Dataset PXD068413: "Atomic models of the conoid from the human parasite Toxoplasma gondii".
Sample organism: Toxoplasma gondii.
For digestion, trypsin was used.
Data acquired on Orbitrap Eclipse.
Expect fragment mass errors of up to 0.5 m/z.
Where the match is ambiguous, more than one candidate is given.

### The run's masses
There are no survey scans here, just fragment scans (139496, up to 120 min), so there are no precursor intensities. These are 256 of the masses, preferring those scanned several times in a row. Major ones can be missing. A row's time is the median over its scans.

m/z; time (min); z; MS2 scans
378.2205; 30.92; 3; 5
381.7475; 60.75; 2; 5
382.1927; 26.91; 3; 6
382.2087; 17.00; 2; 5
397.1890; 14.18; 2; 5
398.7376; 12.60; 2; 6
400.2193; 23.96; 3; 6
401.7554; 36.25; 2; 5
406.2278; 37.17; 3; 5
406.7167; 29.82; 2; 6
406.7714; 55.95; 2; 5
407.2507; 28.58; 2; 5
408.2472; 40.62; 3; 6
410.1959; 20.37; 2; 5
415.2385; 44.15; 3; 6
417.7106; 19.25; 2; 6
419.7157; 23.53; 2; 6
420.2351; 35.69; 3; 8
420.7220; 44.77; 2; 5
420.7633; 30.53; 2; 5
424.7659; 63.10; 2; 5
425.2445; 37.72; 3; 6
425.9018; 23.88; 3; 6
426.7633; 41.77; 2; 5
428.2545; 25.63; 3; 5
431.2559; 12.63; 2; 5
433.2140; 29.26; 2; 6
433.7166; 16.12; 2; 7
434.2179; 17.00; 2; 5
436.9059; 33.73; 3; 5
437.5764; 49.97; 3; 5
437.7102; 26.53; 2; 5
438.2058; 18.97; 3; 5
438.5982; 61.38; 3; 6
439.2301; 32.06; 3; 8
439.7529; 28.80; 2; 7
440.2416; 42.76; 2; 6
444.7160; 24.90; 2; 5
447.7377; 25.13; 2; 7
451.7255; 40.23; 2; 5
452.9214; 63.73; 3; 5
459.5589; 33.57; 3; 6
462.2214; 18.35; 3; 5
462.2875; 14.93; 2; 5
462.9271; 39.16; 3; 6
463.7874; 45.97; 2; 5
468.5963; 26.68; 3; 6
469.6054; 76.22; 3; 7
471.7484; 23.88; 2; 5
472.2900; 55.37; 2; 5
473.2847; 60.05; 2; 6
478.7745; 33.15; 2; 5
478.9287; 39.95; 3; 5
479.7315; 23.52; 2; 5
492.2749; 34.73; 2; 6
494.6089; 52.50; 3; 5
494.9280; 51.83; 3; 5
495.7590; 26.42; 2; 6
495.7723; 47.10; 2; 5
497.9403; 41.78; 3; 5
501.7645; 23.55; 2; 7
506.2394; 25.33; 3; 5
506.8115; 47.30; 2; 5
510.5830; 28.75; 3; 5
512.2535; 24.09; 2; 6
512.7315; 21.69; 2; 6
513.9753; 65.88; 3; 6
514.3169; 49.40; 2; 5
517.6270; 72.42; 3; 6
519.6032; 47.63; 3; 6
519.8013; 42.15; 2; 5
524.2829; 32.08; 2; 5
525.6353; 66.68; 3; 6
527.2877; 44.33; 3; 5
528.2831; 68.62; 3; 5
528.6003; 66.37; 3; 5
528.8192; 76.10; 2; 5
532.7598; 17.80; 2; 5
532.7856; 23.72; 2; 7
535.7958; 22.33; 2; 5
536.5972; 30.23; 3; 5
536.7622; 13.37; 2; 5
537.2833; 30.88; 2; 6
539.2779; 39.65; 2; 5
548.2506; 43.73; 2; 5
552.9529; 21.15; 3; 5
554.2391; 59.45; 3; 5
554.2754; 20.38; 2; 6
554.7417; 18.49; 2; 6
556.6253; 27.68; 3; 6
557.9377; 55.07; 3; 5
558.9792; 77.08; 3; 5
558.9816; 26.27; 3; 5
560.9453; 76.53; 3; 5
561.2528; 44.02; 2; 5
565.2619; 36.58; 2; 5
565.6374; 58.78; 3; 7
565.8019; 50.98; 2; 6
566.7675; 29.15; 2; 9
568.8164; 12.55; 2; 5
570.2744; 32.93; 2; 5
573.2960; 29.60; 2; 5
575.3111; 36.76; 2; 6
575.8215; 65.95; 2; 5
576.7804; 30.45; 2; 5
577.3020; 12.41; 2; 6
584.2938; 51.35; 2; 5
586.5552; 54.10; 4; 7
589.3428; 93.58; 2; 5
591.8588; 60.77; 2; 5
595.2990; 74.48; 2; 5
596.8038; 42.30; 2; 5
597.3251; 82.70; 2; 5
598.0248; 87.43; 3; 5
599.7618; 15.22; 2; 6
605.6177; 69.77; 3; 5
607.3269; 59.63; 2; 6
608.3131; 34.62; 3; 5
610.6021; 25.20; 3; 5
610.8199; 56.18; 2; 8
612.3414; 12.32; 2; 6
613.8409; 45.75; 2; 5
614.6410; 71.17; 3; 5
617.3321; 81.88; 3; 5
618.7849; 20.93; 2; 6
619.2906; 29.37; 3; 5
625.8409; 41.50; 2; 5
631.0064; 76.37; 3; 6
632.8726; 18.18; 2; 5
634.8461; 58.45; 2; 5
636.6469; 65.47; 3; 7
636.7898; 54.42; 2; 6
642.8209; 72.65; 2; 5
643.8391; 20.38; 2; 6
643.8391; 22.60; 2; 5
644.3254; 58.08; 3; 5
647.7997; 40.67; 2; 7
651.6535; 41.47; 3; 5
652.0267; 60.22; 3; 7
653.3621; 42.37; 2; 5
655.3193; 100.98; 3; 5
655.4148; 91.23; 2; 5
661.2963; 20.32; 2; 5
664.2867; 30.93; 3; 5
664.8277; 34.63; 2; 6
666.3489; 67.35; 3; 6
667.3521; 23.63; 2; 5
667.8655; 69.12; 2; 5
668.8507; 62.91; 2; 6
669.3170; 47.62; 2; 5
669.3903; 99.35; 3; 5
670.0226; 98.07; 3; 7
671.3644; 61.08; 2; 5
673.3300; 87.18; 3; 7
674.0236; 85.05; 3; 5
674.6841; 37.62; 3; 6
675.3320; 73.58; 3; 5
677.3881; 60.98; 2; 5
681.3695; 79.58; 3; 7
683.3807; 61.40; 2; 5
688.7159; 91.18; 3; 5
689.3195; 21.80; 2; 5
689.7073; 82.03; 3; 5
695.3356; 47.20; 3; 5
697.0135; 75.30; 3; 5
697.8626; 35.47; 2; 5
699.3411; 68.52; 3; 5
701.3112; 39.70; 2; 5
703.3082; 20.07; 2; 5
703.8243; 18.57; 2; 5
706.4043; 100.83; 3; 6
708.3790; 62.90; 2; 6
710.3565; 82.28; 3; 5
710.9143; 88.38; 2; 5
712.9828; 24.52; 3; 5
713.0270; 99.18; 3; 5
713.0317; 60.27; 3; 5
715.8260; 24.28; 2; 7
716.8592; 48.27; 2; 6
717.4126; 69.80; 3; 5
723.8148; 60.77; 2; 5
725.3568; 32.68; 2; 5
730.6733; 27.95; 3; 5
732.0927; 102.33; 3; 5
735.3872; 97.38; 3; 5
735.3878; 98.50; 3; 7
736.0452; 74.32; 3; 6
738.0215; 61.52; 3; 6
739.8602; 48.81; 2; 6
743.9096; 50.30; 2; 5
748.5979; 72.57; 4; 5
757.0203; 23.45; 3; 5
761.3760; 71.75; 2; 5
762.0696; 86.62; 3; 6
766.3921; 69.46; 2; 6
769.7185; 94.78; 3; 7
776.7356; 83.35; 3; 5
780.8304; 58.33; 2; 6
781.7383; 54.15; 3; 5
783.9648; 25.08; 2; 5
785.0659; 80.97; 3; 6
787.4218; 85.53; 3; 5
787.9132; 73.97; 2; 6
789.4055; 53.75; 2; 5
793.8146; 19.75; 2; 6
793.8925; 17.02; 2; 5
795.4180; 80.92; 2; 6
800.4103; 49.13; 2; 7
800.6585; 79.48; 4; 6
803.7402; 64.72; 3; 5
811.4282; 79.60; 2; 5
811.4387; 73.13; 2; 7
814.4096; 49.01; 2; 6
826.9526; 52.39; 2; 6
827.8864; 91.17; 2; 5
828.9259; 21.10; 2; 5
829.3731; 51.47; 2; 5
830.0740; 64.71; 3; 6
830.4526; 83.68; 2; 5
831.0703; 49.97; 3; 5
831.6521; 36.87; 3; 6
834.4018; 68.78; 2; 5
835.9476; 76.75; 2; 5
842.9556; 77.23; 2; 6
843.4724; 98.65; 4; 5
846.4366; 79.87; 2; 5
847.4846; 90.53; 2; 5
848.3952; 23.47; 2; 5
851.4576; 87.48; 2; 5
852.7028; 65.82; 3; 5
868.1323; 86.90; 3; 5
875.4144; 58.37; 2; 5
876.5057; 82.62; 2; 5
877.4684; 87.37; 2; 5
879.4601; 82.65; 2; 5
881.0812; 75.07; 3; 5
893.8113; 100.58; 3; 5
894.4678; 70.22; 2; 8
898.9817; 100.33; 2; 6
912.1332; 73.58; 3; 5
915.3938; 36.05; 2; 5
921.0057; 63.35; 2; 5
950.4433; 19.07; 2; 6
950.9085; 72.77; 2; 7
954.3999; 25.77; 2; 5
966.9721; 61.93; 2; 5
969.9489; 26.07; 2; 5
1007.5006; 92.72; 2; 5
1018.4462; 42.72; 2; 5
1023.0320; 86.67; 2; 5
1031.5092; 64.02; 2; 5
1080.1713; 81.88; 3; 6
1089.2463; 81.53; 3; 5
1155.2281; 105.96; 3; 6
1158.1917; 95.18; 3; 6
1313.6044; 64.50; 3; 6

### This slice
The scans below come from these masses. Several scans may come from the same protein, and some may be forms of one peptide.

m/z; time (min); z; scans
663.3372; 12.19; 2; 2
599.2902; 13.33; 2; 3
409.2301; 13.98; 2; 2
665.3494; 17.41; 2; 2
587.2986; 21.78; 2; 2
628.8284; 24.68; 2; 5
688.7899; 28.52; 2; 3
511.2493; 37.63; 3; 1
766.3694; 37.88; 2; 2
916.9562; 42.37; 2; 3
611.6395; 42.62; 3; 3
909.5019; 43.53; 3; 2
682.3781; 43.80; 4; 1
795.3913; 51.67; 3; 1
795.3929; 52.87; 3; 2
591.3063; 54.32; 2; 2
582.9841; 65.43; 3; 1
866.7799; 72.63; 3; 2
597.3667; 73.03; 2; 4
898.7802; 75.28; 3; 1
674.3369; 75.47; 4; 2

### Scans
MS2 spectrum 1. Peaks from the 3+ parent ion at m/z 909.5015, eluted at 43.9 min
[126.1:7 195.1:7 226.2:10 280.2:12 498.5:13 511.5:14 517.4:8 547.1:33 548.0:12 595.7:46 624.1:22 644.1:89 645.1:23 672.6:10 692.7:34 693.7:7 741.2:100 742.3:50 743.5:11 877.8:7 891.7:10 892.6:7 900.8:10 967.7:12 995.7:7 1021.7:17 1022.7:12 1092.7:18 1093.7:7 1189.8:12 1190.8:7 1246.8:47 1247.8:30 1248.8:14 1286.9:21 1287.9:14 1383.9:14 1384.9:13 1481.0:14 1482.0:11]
Fragment ions: 280.2 b3, 498.5 y10^2, 511.5 b10^2, 547.1 y11^2, 595.7 y12^2, 624.1 b12^2, 644.1 y13^2, 672.6 b13^2, 692.7 y14^2, 741.2 y15^2, 995.7 y10, 1021.7 b10, 1022.7 b10 iso1, 1092.7 y11, 1093.7 y11 iso1, 1189.8 y12, 1190.8 y12 iso1, 1246.8 b12, 1247.8 b12 iso1, 1286.9 y13, 1287.9 y13 iso1, 1383.9 y14, 1384.9 y14 iso1, 1481.0 y15, 1482.0 y15 iso1
Best match: AAHPKPPPPQPQPPPPPPPGSLGAIQR
Confidence: 90%
Source protein: ATP-dependent metallopeptidase HflB subfamily protein (TGME49_202630, S8F993)

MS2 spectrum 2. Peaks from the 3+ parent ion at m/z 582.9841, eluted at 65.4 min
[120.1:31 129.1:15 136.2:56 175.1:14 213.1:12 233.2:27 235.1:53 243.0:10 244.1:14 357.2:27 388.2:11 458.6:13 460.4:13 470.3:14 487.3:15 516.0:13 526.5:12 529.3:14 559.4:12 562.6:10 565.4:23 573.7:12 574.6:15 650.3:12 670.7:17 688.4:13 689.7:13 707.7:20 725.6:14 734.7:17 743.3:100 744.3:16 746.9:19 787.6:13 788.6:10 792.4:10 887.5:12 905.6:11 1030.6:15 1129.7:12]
Fragment ions: 136.2 imm(Y), 175.1 y1, 235.1 a2, 458.6 y8^2, 460.4 y4, 487.3 b5-H2O, 516.0 y9^2, 559.4 y5, 565.4 y10^2, 650.3 y12^2, 688.4 y6, 707.7 y13^2, 743.3 y14^2, 787.6 y7, 792.4 y15^2, 1030.6 y9, 1129.7 y10
Best match: YVANGLVDKVEVLGDR
Confidence: 99%
Source protein: ATP-dependent metallopeptidase HflB subfamily protein (TGME49_202630, S8F993)

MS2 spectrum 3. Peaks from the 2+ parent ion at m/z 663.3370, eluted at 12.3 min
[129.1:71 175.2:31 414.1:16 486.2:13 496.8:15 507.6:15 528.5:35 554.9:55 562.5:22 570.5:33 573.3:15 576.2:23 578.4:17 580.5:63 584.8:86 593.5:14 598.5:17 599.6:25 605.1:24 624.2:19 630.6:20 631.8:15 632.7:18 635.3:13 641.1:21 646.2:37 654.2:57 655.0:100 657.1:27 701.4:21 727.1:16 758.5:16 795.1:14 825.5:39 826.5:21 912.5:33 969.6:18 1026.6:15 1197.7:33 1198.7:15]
Fragment ions: 175.2 y1, 573.3 y6, 599.6 y16^2, 654.2 prec-H2O^2, 701.4 y8, 758.5 y9, 912.5 y11, 969.6 y12, 1026.6 y13, 1197.7 y16, 1198.7 y16 iso1
Best match: KGGGGGPGGGAGGGLNR
Confidence: 99%
Source protein: ATP-dependent metallopeptidase HflB subfamily protein (TGME49_202630, S8F993)

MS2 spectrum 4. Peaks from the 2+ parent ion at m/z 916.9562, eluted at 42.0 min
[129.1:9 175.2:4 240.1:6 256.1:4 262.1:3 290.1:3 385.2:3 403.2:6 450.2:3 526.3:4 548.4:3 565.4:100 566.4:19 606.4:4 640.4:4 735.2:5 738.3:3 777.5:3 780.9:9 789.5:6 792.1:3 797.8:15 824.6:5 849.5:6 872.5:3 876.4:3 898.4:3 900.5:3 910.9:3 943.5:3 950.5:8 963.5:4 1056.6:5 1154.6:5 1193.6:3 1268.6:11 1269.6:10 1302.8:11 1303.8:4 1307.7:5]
Fragment ions: 175.2 y1, 256.1 b3-H2O, 385.2 b4-H2O, 403.2 b4, 548.4 y5-NH3, 565.4 y5, 566.4 y5 iso1, 777.5 y7, 872.5 b8, 943.5 b9, 1056.6 b10, 1268.6 b12, 1269.6 b12 iso1, 1302.8 y12, 1303.8 y12 iso1
Best match: GSEEKPEDAIPDPPPVR
Confidence: 90%
Source protein: ATP-dependent metallopeptidase HflB subfamily protein (TGME49_202630, S8F993)

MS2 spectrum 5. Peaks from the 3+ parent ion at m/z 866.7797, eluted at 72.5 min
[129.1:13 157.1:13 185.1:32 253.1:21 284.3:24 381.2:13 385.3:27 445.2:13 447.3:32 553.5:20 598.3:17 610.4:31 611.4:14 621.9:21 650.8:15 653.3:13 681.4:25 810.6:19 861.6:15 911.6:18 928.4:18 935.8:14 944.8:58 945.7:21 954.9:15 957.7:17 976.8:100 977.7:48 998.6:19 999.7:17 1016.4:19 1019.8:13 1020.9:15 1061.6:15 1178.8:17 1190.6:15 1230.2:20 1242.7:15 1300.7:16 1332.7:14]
Fragment ions: 157.1 y1-H2O or a2, 185.1 b2, 284.3 b3, 385.3 y3, 447.3 b4, 553.5 y5, 610.4 y6, 611.4 y6 iso1, 621.9 y12^2, 650.8 y13^2 or b14^2, 681.4 y7, 810.6 y8, 911.6 y9, 928.4 y20^2, 976.8 y21^2, 998.6 y10, 1242.7 y12
Best match: AIVYLSPPGASTAAGPM[+15.9949]STEAGPAPIR
Confidence: 99%
Source protein: ATP-dependent metallopeptidase HflB subfamily protein (TGME49_202630, S8F993)

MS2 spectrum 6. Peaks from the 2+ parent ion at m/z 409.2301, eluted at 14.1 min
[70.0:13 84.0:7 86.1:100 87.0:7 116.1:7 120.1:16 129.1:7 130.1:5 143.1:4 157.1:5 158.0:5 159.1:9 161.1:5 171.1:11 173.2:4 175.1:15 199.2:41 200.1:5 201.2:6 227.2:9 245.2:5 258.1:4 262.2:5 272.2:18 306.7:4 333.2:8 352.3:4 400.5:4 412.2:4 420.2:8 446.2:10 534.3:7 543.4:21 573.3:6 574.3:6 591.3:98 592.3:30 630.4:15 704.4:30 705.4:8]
Fragment ions: 157.1 y1-H2O, 175.1 y1, 199.2 a2, 227.2 b2, 245.2 y2-NH3, 262.2 y2, 333.2 y3, 420.2 y4, 534.3 y5, 573.3 y6-H2O, 574.3 y6-NH3, 591.3 y6, 592.3 y6 iso1, 704.4 y7, 705.4 y7 iso1
Best match: LLGNSASR
Confidence: 99%
Source protein: ATP-dependent metallopeptidase HflB subfamily protein (TGME49_202630, S8F993)

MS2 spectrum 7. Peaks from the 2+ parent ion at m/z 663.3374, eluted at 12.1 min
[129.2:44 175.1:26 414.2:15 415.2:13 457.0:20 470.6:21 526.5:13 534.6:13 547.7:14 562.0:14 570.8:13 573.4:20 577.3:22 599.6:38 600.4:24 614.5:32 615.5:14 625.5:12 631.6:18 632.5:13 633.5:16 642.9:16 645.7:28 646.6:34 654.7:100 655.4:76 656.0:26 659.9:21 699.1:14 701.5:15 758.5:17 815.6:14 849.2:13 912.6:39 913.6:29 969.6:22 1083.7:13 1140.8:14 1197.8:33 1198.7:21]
Same precursor as scan 3 and at about the same time. The peaks in common include scan 3's y1, y6, y8, y9, y11, y12, y16 and y16^2.
Fragment ions: 175.1 y1, 414.2 b6, 457.0 y11^2, 570.8 y15^2, 573.4 y6, 599.6 y16^2, 625.5 b9, 654.7 prec-H2O^2, 701.5 y8, 758.5 y9, 815.6 y10, 912.6 y11, 913.6 y11 iso1, 969.6 y12, 1083.7 y14, 1197.8 y16, 1198.7 y16 iso1
Best match: KGGGGGPGGGAGGGLNR
Confidence: 99%
Source protein: ATP-dependent metallopeptidase HflB subfamily protein (TGME49_202630, S8F993)

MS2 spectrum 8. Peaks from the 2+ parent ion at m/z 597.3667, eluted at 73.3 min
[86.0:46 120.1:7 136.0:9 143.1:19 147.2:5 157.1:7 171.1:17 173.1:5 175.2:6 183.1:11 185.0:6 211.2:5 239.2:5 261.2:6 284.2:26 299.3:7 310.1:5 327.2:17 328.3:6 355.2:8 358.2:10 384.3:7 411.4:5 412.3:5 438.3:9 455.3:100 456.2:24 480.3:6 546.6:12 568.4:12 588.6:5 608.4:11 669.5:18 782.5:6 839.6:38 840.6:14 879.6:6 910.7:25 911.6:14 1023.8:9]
Fragment ions: 86.0 imm(L/I), 143.1 a2, 147.2 y1, 171.1 b2, 261.2 y2, 284.2 b3, 327.2 a4, 355.2 b4, 358.2 y3, 384.3 a5, 411.4 y8-H2O^2, 412.3 b5, 438.3 y4-NH3, 455.3 y4, 456.2 y4 iso1, 568.4 y5, 588.6 prec-H2O^2, 608.4 b7-H2O, 669.5 y6, 782.5 y7, 839.6 y8, 840.6 y8 iso1, 910.7 y9, 911.6 y9 iso1, 1023.8 y10
Best match: GLLAGLTLPPNK
Confidence: 99%
Source protein: ATP-dependent metallopeptidase HflB subfamily protein (TGME49_202630, S8F993)

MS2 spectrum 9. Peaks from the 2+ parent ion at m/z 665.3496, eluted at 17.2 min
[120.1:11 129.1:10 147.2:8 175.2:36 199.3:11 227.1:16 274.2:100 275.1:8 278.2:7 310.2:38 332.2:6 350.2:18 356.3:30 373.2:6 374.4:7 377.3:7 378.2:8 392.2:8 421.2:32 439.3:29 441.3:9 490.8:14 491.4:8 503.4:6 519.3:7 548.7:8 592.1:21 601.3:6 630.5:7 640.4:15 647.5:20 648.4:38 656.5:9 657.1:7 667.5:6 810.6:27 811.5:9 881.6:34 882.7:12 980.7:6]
Fragment ions: 175.2 y1, 332.2 b3-H2O, 350.2 b3, 356.3 y3-H2O, 374.4 y3, 377.3 y6^2, 421.2 a4, 441.3 y8^2, 490.8 y9^2, 503.4 y4, 548.7 y10^2, 592.1 y11^2, 640.4 y5, 656.5 prec-H2O^2, 810.6 y7, 811.5 y7 iso1, 881.6 y8, 882.7 y8 iso1, 980.7 y9
Best match: FSDVAGLHEAKR
Confidence: 99%
Source protein: ATP-dependent metallopeptidase HflB subfamily protein (TGME49_202630, S8F993)

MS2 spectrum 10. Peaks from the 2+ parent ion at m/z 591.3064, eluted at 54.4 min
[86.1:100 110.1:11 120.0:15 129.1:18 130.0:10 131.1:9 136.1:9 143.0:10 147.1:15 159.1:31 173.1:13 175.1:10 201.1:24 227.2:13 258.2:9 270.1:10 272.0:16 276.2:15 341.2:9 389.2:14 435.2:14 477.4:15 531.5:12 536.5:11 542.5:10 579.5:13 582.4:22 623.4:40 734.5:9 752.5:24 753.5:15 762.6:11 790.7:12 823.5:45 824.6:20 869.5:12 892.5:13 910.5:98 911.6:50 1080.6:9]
Fragment ions: 86.1 imm(L/I), 120.0 imm(F), 129.1 y1-H2O, 147.1 y1, 159.1 b2, 258.2 y2-H2O, 276.2 y2, 341.2 b4-H2O, 389.2 y3, 582.4 prec-H2O^2, 623.4 y5, 734.5 y6-H2O, 752.5 y6, 753.5 y6 iso1, 823.5 y7, 824.6 y7 iso1, 892.5 y8-H2O, 910.5 y8, 911.6 y8 iso1, 1080.6 y10
Best match: TGLSAESFIEK
Confidence: 99%
Source protein: ATP-dependent metallopeptidase HflB subfamily protein (TGME49_202630, S8F993)

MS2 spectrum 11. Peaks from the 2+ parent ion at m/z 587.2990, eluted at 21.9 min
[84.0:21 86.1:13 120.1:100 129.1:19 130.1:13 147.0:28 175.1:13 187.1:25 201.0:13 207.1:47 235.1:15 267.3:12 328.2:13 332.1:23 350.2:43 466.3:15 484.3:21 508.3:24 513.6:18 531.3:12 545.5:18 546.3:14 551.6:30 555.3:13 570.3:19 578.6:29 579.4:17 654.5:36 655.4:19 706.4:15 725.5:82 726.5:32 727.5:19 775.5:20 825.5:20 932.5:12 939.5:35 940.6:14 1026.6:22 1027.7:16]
Relative to scan 9, the neutral mass is about 156.10 Da lighter. Recurring here: scan 9's b3. Shifted by that mass: that scan's y5 to 484.3 (y4 here), y7 to 654.5 (y6 here), y8 to 725.5 (y7 here).
Fragment ions: 86.1 imm(L/I), 129.1 y1-H2O, 147.0 y1, 207.1 a2, 235.1 b2, 350.2 b3, 466.3 y4-H2O, 484.3 y4, 578.6 prec-H2O^2, 654.5 y6, 655.4 y6 iso1, 725.5 y7, 726.5 y7 iso1, 939.5 y9, 940.6 y9 iso1, 1026.6 y10, 1027.7 y10 iso1
Best match: FSDVAGLHEAK
Confidence: 99%
Source protein: ATP-dependent metallopeptidase HflB subfamily protein (TGME49_202630, S8F993)

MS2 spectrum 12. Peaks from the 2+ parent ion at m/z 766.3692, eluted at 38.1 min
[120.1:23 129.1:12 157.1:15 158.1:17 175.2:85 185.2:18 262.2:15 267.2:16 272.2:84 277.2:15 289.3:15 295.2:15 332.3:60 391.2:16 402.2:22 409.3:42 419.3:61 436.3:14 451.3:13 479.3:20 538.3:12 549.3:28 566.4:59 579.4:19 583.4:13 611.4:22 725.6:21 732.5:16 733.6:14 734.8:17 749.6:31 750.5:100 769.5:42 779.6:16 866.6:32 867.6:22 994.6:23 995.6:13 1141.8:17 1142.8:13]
Fragment ions: 157.1 y1-H2O, 158.1 y1-NH3, 175.2 y1, 272.2 y2, 277.2 b2, 391.2 b3, 409.3 y3, 538.3 b4, 579.4 y5, 779.6 y7, 866.6 y8, 867.6 y8 iso1, 994.6 y9, 995.6 y9 iso1, 1141.8 y10, 1142.8 y10 iso1
Best match: M[+15.9949]ENFQSSLGIHPR
Confidence: 99%
Source protein: ATP-dependent metallopeptidase HflB subfamily protein (TGME49_202630, S8F993)

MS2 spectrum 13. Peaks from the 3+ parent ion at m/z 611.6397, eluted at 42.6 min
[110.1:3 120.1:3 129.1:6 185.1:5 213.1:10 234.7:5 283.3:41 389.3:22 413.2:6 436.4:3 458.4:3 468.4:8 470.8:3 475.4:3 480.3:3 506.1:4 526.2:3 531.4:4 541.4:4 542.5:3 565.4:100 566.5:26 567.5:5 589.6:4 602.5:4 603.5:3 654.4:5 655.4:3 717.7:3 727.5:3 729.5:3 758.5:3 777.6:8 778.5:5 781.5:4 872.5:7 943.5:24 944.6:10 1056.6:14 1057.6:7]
The same neutral mass as scan 4, at another charge. The peaks in common include that scan's b8, b9, b10, y5 and y7.
Fragment ions: 283.3 y5^2, 389.3 y7^2, 468.4 y4, 531.4 b5, 565.4 y5, 566.5 y5 iso1, 777.6 y7, 778.5 y7 iso1, 872.5 b8, 943.5 b9, 944.6 b9 iso1, 1056.6 b10, 1057.6 b10 iso1
Best match: GSEEKPEDAIPDPPPVR
Confidence: 90%
Source protein: ATP-dependent metallopeptidase HflB subfamily protein (TGME49_202630, S8F993)

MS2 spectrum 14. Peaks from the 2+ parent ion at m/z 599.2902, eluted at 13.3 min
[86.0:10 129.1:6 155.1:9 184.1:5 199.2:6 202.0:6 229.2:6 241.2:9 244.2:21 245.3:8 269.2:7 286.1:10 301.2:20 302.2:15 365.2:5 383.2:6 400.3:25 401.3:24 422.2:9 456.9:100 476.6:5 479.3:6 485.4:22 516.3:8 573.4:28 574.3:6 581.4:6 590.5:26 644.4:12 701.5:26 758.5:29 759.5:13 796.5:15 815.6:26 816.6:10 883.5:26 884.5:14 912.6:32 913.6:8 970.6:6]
Relative to scan 3, this peptide measures about 128.09 Da lighter. Shared peaks include that scan's y6, y8, y9 and y11.
Fragment ions: 86.0 imm(L/I), 155.1 b3-NH3, 229.2 b4, 269.2 b5-NH3, 286.1 b5, 365.2 b6-H2O, 383.2 b6, 422.2 b7-H2O, 456.9 y11^2, 479.3 b8-H2O, 485.4 y12^2, 516.3 y5, 573.4 y6, 574.3 y6 iso1, 590.5 prec-H2O^2, 644.4 y7, 701.5 y8, 758.5 y9, 759.5 y9 iso1, 796.5 b13, 815.6 y10, 816.6 y10 iso1, 912.6 y11, 913.6 y11 iso1
Best match: GGGGGPGGGAGGGLNR
Confidence: 99%
Source protein: ATP-dependent metallopeptidase HflB subfamily protein (TGME49_202630, S8F993)

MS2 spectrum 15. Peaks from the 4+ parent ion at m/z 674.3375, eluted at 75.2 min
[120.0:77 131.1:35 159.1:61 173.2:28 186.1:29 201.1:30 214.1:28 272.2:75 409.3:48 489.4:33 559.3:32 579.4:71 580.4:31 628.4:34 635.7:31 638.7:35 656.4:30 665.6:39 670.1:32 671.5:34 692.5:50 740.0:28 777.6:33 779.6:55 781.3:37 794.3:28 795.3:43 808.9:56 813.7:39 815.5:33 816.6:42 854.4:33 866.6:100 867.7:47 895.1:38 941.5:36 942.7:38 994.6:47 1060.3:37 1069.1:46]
Relative to scan 12, the neutral mass is about 1162.60 Da heavier. The peaks in common include that scan's y3, y5, y8 and y9.
Fragment ions: 120.0 imm(F), 131.1 a2, 159.1 b2, 272.2 y2 or b3, 409.3 y3, 559.3 b6, 579.4 y5, 580.4 y5 iso1, 628.4 y11^2 or b7-H2O, 670.1 prec-H2O^4, 692.5 y6, 777.6 b14^2, 779.6 y7 or y20^3, 866.6 y8, 867.7 y8 iso1, 895.1 y15^2, 994.6 y9
Best match: TGLSAESFIEKM[+15.9949]ENFQSSLGIHPR
Confidence: 99%
Source protein: ATP-dependent metallopeptidase HflB subfamily protein (TGME49_202630, S8F993)

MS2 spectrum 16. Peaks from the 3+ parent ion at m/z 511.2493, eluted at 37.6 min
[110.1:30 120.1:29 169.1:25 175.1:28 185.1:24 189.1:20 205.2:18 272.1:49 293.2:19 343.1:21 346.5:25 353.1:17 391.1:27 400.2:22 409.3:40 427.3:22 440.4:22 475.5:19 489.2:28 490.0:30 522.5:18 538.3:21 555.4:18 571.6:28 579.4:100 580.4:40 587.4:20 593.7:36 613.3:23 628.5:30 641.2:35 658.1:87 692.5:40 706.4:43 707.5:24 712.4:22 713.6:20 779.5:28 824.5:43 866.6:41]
The same neutral mass as scan 12, at another charge and at about the same time. Shared peaks include that scan's b3, b4, y1, y2, y3, y5, y7 and y8.
Fragment ions: 110.1 imm(H), 175.1 y1, 205.2 y3^2, 272.1 y2, 391.1 b3, 409.3 y3, 522.5 y4, 538.3 b4, 571.6 y10^2, 579.4 y5, 580.4 y5 iso1, 628.5 y11^2, 692.5 y6, 779.5 y7, 866.6 y8
Best match: M[+15.9949]ENFQSSLGIHPR
Confidence: 99%
Source protein: ATP-dependent metallopeptidase HflB subfamily protein (TGME49_202630, S8F993)

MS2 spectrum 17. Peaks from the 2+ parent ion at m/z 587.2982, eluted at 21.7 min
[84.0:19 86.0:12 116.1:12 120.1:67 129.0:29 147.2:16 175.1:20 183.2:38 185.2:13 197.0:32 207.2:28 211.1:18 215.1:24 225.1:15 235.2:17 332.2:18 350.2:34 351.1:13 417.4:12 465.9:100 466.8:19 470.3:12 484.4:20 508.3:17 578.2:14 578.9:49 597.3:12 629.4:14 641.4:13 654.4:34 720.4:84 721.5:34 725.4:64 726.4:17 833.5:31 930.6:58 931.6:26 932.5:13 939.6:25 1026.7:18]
The same precursor as scan 11 and at about the same time. The peaks in common include scan 11's b2, b3, y1, y4, y6, y7, y9 and y10.
Fragment ions: 86.0 imm(L/I), 147.2 y1, 207.2 a2, 235.2 b2, 332.2 b3-H2O, 350.2 b3, 470.3 y9^2, 484.4 y4, 578.2 prec-H2O^2, 597.3 y5, 654.4 y6, 725.4 y7, 726.4 y7 iso1, 939.6 y9, 1026.7 y10
Best match: FSDVAGLHEAK
Confidence: 99%
Source protein: ATP-dependent metallopeptidase HflB subfamily protein (TGME49_202630, S8F993)

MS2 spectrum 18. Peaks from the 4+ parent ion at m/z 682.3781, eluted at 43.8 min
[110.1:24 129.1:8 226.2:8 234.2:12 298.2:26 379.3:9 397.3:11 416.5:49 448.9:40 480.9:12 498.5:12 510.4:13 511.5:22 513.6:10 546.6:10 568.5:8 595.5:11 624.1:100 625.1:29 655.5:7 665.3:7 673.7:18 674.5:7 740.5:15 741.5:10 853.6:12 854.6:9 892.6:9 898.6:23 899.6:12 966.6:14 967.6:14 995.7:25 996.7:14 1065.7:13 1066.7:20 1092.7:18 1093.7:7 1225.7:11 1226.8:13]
Same neutral mass as scan 1, in a different charge state and at about the same time. The peaks in common include that scan's b10^2, b12^2, y10, y10^2, y11 and y12^2.
Fragment ions: 110.1 imm(H), 416.5 y3, 448.9 b13^3, 498.5 y10^2, 511.5 b10^2, 513.6 b15^3, 595.5 y12^2, 624.1 b12^2, 853.6 y17^2, 898.6 y9, 899.6 y9 iso1, 995.7 y10, 996.7 y10 iso1, 1092.7 y11, 1093.7 y11 iso1
Best match: AAHPKPPPPQPQPPPPPPPGSLGAIQR
Confidence: 90%
Source protein: ATP-dependent metallopeptidase HflB subfamily protein (TGME49_202630, S8F993)

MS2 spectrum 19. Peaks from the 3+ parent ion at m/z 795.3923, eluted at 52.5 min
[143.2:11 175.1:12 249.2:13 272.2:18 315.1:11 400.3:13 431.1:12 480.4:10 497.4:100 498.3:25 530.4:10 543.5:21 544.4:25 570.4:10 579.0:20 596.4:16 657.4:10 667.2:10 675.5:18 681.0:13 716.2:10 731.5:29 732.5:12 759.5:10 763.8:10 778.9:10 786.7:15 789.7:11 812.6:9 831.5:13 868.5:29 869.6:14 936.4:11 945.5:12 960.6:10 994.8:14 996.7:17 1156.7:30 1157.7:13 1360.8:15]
Fragment ions: 175.1 y1, 249.2 y4^2, 272.2 b3, 400.3 y3, 497.4 y4, 498.3 y4 iso1, 596.4 y5, 675.5 y13-H2O^2, 789.7 prec-H2O^3, 831.5 b8, 868.5 y8, 869.6 y8 iso1, 960.6 b9, 996.7 y9
Best match: TGLFGQQVEGGEGQQGSQVPPQR
Confidence: 90%
Source protein: ATP-dependent metallopeptidase HflB subfamily protein (TGME49_202630, S8F993)

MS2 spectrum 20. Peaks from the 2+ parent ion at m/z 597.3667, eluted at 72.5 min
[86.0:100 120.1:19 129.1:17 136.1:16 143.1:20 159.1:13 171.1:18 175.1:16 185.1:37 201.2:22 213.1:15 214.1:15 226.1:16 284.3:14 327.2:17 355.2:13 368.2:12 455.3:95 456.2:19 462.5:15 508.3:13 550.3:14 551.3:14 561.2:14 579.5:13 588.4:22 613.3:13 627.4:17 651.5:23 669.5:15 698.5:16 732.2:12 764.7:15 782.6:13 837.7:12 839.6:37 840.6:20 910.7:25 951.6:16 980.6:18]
Same precursor as scan 8. Recurring here: that scan's b2, b3, b4, y4, y6, y7, y8 and y9.
Fragment ions: 86.0 imm(L/I), 129.1 y1-H2O, 143.1 a2, 171.1 b2, 284.3 b3, 327.2 a4, 355.2 b4, 455.3 y4, 456.2 y4 iso1, 550.3 y5-H2O, 588.4 prec-H2O^2, 651.5 y6-H2O, 669.5 y6, 782.6 y7, 839.6 y8, 840.6 y8 iso1, 910.7 y9
Best match: GLLAGLTLPPNK
Confidence: 99%
Source protein: ATP-dependent metallopeptidase HflB subfamily protein (TGME49_202630, S8F993)

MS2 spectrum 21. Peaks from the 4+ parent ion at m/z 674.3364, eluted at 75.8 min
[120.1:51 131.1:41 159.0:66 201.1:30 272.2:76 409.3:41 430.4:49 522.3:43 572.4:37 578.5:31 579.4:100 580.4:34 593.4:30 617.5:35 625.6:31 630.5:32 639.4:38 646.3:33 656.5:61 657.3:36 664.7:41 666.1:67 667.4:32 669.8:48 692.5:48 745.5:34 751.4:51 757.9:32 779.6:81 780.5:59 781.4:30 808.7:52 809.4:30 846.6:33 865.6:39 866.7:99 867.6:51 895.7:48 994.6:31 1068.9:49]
The same precursor as scan 15. The peaks in common include that scan's b2, y3, y5, y6, y8 and y9.
Fragment ions: 120.1 imm(F), 131.1 a2, 159.0 b2, 272.2 y2 or b3, 409.3 y3, 430.4 b5, 522.3 y4, 579.4 y5, 580.4 y5 iso1, 646.3 b7, 692.5 y6, 779.6 y7, 808.7 y21^3 or b22^3, 865.6 y23^3, 866.7 y8, 867.6 y8 iso1, 994.6 y9, 1068.9 y18^2
Best match: TGLSAESFIEKM[+15.9949]ENFQSSLGIHPR
Confidence: 99%
Source protein: ATP-dependent metallopeptidase HflB subfamily protein (TGME49_202630, S8F993)

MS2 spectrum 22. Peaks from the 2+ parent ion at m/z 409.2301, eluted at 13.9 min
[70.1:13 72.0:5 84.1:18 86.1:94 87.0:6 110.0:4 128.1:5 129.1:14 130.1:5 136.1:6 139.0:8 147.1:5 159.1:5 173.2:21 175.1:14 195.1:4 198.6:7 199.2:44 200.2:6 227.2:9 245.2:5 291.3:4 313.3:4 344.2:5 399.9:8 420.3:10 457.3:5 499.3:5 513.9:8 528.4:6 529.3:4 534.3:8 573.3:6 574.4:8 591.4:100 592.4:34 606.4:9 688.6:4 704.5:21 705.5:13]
The same precursor as scan 6 and at about the same time. The peaks in common include scan 6's b2, y1, y4, y5, y6 and y7.
Fragment ions: 175.1 y1, 199.2 a2, 227.2 b2, 245.2 y2-NH3, 420.3 y4, 457.3 a5, 528.4 a6, 534.3 y5, 573.3 y6-H2O, 574.4 y6-NH3, 591.4 y6, 592.4 y6 iso1, 704.5 y7
Best match: LLGNSASR
Confidence: 99%
Source protein: ATP-dependent metallopeptidase HflB subfamily protein (TGME49_202630, S8F993)

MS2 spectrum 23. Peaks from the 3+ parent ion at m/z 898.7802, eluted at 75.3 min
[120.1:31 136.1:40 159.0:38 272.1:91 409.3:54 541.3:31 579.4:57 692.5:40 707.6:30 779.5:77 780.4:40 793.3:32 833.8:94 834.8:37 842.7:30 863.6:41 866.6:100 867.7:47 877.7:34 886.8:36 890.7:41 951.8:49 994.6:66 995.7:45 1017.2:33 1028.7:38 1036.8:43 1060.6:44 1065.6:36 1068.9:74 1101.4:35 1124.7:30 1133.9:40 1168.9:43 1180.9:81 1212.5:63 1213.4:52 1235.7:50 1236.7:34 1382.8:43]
The same neutral mass as scan 15, in a different charge state and at about the same time. Recurring here: that scan's b2, y3, y5, y6, y8 and y9.
Fragment ions: 120.1 imm(F), 159.0 b2, 272.1 y2 or b3, 409.3 y3, 579.4 y5, 692.5 y6, 779.5 y7, 780.4 y7 iso1, 842.7 b15-NH3^2, 866.6 y8, 867.7 y8 iso1, 951.8 y16^2, 994.6 y9, 995.7 y9 iso1, 1068.9 y18^2, 1168.9 y20^2, 1212.5 y21^2 or b22^2
Best match: TGLSAESFIEKM[+15.9949]ENFQSSLGIHPR
Confidence: 99%
Source protein: ATP-dependent metallopeptidase HflB subfamily protein (TGME49_202630, S8F993)

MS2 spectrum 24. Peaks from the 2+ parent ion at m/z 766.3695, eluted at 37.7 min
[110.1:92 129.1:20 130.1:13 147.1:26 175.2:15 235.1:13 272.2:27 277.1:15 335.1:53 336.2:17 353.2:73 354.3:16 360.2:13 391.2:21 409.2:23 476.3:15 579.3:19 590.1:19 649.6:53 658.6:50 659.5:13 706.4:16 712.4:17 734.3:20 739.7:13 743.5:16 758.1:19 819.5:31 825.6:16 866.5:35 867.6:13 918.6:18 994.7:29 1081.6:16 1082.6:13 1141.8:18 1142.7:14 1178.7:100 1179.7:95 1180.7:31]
The same precursor as scan 12 and at about the same time. The peaks in common include scan 12's b3, y1, y2, y3, y5, y8, y9 and y10.
Fragment ions: 110.1 imm(H), 175.2 y1, 272.2 y2, 277.1 b2, 391.2 b3, 409.2 y3, 579.3 y5, 866.5 y8, 867.6 y8 iso1, 994.7 y9, 1141.8 y10, 1142.7 y10 iso1
Best match: M[+15.9949]ENFQSSLGIHPR
Confidence: 99%
Source protein: ATP-dependent metallopeptidase HflB subfamily protein (TGME49_202630, S8F993)

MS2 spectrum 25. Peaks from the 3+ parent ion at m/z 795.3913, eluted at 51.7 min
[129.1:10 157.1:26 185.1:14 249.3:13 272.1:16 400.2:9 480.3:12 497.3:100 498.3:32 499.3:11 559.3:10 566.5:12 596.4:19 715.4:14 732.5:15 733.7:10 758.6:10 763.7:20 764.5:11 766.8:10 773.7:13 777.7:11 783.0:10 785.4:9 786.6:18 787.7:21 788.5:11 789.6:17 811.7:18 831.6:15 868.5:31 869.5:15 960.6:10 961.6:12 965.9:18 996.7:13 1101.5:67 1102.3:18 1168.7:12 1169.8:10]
Same precursor as scan 19. Recurring here: that scan's b8, b9, y3, y4, y4^2, y5, y8 and y9.
Fragment ions: 249.3 y4^2, 272.1 b3, 400.2 y3, 480.3 y4-NH3, 497.3 y4, 498.3 y4 iso1, 596.4 y5, 715.4 b7-NH3, 732.5 b7, 777.7 y15^2, 787.7 b16^2, 789.6 prec-H2O^3, 811.7 y7, 831.6 b8, 868.5 y8, 869.5 y8 iso1, 960.6 b9, 996.7 y9
Best match: TGLFGQQVEGGEGQQGSQVPPQR
Confidence: 90%
Source protein: ATP-dependent metallopeptidase HflB subfamily protein (TGME49_202630, S8F993)

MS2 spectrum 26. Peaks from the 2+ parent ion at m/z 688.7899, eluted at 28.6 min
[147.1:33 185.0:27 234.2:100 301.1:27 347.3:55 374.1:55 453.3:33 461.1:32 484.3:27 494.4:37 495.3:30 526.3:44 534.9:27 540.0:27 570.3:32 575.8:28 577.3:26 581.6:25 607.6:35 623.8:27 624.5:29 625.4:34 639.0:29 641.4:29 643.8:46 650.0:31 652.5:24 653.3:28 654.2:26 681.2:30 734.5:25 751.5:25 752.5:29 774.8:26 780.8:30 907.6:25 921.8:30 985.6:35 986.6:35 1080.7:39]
Fragment ions: 147.1 y1, 234.2 y2, 347.3 y3, 374.1 b3-H2O, 461.1 b4-H2O, 484.3 y8-H2O^2, 494.4 y4, 624.5 y10^2, 734.5 y6-NH3, 751.5 y6, 985.6 y8
Best match: EDM[+15.9949]SM[+15.9949]QEFLSK
Confidence: 99%
Source protein: ATP-dependent metallopeptidase HflB subfamily protein (TGME49_202630, S8F993)

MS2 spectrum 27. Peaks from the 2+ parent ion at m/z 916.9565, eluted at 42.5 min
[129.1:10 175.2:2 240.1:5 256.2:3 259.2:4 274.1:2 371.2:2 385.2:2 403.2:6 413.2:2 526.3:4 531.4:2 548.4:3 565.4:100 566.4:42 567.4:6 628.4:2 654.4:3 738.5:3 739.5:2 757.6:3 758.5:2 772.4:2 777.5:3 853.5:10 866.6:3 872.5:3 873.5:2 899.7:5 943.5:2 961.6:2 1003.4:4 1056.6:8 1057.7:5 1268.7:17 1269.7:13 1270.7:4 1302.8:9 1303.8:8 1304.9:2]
The same precursor as scan 4 and at about the same time. The peaks in common include that scan's b8, b9, b10, b12, y1, y5, y7 and y12.
Fragment ions: 175.2 y1, 256.2 b3-H2O, 371.2 y3, 385.2 b4-H2O, 403.2 b4, 531.4 b5, 548.4 y5-NH3, 565.4 y5, 566.4 y5 iso1, 628.4 b6, 739.5 b7-H2O, 777.5 y7, 872.5 b8, 873.5 b8 iso1, 943.5 b9, 961.6 y9, 1056.6 b10, 1057.7 b10 iso1, 1268.7 b12, 1269.7 b12 iso1, 1302.8 y12, 1303.8 y12 iso1
Best match: GSEEKPEDAIPDPPPVR
Confidence: 99%
Source protein: ATP-dependent metallopeptidase HflB subfamily protein (TGME49_202630, S8F993)

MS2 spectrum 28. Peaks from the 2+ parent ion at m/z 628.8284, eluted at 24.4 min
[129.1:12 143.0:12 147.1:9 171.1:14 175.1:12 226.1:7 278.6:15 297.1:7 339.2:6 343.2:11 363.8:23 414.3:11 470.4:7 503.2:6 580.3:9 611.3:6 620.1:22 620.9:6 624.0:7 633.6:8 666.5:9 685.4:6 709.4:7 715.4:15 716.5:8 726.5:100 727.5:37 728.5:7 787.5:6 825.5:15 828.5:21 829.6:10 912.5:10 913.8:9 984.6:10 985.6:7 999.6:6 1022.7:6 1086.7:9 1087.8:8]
Fragment ions: 171.1 b2, 175.1 y1, 363.8 y6^2, 414.3 b5-H2O, 620.1 prec-H2O^2, 709.4 y6-NH3, 726.5 y6, 727.5 y6 iso1, 825.5 y7, 912.5 y8, 999.6 y9, 1086.7 y10, 1087.8 y10 iso1
Best match: VASSSVPPEVER
Confidence: 99%
Source protein: ATP-dependent metallopeptidase HflB subfamily protein (TGME49_202630, S8F993)

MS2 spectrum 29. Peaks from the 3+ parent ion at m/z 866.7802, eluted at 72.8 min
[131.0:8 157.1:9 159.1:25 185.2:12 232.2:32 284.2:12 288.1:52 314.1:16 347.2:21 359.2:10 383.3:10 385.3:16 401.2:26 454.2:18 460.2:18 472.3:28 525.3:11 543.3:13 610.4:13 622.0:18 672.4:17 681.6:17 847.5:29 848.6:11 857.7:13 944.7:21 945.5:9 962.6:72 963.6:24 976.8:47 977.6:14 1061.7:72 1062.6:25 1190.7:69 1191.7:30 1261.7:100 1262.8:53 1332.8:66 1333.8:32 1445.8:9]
Same precursor as scan 5 and at about the same time. The peaks in common include that scan's b2, b3, y3, y6, y7, y12^2 and y21^2.
Fragment ions: 157.1 a2 or y1-H2O, 185.2 b2, 284.2 b3, 288.1 y2, 385.3 y3, 610.4 y6, 622.0 y12^2, 681.6 y7, 976.8 y21^2
Best match: AIVYLSPPGASTAAGPM[+15.9949]STEAGPAPIR
Confidence: 90%
Source protein: ATP-dependent metallopeptidase HflB subfamily protein (TGME49_202630, S8F993)

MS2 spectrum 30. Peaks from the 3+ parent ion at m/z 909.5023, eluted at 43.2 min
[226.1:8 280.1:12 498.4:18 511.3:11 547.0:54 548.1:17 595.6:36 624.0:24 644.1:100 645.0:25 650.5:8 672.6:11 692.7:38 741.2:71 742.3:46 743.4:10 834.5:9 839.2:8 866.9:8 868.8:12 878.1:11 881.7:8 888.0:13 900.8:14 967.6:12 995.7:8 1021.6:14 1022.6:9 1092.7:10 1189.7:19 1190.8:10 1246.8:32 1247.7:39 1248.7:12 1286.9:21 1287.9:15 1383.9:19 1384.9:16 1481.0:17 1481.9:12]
The same neutral mass as scan 18, at another charge. Recurring here: scan 18's b10^2, b12^2, y10, y10^2, y11 and y12^2.
Fragment ions: 280.1 b3, 498.4 y10^2, 511.3 b10^2, 547.0 y11^2, 595.6 y12^2, 624.0 b12^2, 644.1 y13^2, 672.6 b13^2, 692.7 y14^2, 741.2 y15^2, 866.9 b17^2, 881.7 y9-NH3, 995.7 y10, 1021.6 b10, 1022.6 b10 iso1, 1092.7 y11, 1189.7 y12, 1190.8 y12 iso1, 1246.8 b12, 1286.9 y13, 1287.9 y13 iso1, 1383.9 y14, 1384.9 y14 iso1, 1481.0 y15, 1481.9 y15 iso1
Best match: AAHPKPPPPQPQPPPPPPPGSLGAIQR
Confidence: 90%
Source protein: ATP-dependent metallopeptidase HflB subfamily protein (TGME49_202630, S8F993)

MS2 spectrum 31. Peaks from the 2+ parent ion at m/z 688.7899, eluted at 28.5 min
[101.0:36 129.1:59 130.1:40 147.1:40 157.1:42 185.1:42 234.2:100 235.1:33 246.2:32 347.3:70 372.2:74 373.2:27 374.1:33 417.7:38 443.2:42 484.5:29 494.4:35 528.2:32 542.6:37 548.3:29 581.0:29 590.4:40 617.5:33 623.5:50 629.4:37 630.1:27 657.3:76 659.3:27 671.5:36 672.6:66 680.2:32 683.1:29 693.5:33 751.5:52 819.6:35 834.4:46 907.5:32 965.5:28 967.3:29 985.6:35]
The same precursor as scan 26 and at about the same time. Recurring here: scan 26's y1, y2, y3, y4, y6 and y8.
Fragment ions: 129.1 y1-H2O, 147.1 y1, 234.2 y2, 347.3 y3, 374.1 b3-H2O, 484.5 y8-H2O^2, 494.4 y4, 623.5 y5, 680.2 prec-H2O^2, 751.5 y6, 985.6 y8
Best match: EDM[+15.9949]SM[+15.9949]QEFLSK
Confidence: 99%
Source protein: ATP-dependent metallopeptidase HflB subfamily protein (TGME49_202630, S8F993)

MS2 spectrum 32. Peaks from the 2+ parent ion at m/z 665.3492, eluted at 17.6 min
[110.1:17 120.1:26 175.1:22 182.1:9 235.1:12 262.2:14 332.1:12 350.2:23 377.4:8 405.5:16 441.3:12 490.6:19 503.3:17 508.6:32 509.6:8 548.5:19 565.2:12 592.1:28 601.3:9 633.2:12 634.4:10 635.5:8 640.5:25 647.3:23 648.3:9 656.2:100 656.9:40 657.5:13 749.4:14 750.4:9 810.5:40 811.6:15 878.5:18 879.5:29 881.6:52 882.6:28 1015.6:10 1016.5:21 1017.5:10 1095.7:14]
Same precursor as scan 9 and at about the same time. Recurring here: scan 9's y4, y5, y6^2, y7, y8, y8^2, y10^2 and y11^2.
Fragment ions: 110.1 imm(H), 175.1 y1, 235.1 b2, 332.1 b3-H2O, 350.2 b3, 377.4 y6^2, 441.3 y8^2, 503.3 y4, 548.5 y10^2, 592.1 y11^2, 640.5 y5, 656.2 prec-H2O^2, 810.5 y7, 811.6 y7 iso1, 881.6 y8, 882.6 y8 iso1, 1095.7 y10
Best match: FSDVAGLHEAKR
Confidence: 99%
Source protein: ATP-dependent metallopeptidase HflB subfamily protein (TGME49_202630, S8F993)

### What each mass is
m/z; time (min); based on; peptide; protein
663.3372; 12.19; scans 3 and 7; KGGGGGPGGGAGGGLNR; ATP-dependent metallopeptidase HflB subfamily protein (S8F993)
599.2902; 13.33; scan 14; GGGGGPGGGAGGGLNR; ATP-dependent metallopeptidase HflB subfamily protein (S8F993)
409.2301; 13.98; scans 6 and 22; LLGNSASR; ATP-dependent metallopeptidase HflB subfamily protein (S8F993)
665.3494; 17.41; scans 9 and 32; FSDVAGLHEAKR; ATP-dependent metallopeptidase HflB subfamily protein (S8F993)
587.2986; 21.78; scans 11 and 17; FSDVAGLHEAK; ATP-dependent metallopeptidase HflB subfamily protein (S8F993)
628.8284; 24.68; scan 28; VASSSVPPEVER; ATP-dependent metallopeptidase HflB subfamily protein (S8F993)
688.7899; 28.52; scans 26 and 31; EDM[+15.9949]SM[+15.9949]QEFLSK; ATP-dependent metallopeptidase HflB subfamily protein (S8F993)
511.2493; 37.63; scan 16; M[+15.9949]ENFQSSLGIHPR; ATP-dependent metallopeptidase HflB subfamily protein (S8F993)
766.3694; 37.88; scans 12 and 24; M[+15.9949]ENFQSSLGIHPR; ATP-dependent metallopeptidase HflB subfamily protein (S8F993)
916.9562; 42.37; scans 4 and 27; GSEEKPEDAIPDPPPVR; ATP-dependent metallopeptidase HflB subfamily protein (S8F993)
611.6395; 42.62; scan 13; GSEEKPEDAIPDPPPVR; ATP-dependent metallopeptidase HflB subfamily protein (S8F993)
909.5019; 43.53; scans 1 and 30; AAHPKPPPPQPQPPPPPPPGSLGAIQR; ATP-dependent metallopeptidase HflB subfamily protein (S8F993)
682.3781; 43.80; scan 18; AAHPKPPPPQPQPPPPPPPGSLGAIQR; ATP-dependent metallopeptidase HflB subfamily protein (S8F993)
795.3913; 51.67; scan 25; TGLFGQQVEGGEGQQGSQVPPQR; ATP-dependent metallopeptidase HflB subfamily protein (S8F993)
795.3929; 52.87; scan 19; TGLFGQQVEGGEGQQGSQVPPQR; ATP-dependent metallopeptidase HflB subfamily protein (S8F993)
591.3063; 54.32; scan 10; TGLSAESFIEK; ATP-dependent metallopeptidase HflB subfamily protein (S8F993)
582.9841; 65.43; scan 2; YVANGLVDKVEVLGDR; ATP-dependent metallopeptidase HflB subfamily protein (S8F993)
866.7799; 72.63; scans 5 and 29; AIVYLSPPGASTAAGPM[+15.9949]STEAGPAPIR; ATP-dependent metallopeptidase HflB subfamily protein (S8F993)
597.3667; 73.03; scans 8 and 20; GLLAGLTLPPNK; ATP-dependent metallopeptidase HflB subfamily protein (S8F993)
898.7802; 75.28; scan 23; TGLSAESFIEKM[+15.9949]ENFQSSLGIHPR; ATP-dependent metallopeptidase HflB subfamily protein (S8F993)
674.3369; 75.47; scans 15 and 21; TGLSAESFIEKM[+15.9949]ENFQSSLGIHPR; ATP-dependent metallopeptidase HflB subfamily protein (S8F993)

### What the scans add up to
- Scans 1, 2, 3, 4, 5, 6, 7, 8, 9, 10, 11, 12, 13, 14, 15, 16, 17, 18, 19, 20, 21, 22, 23, 24, 25, 26, 27, 28, 29, 30, 31 and 32: 16 peptides of ATP-dependent metallopeptidase HflB subfamily protein (TGME49_202630, S8F993). These scans cover residues 328-350, 355-371, 399-425, 450-476, 481-531, 538-561, 604-628 and 641-652 of its 1188 residues.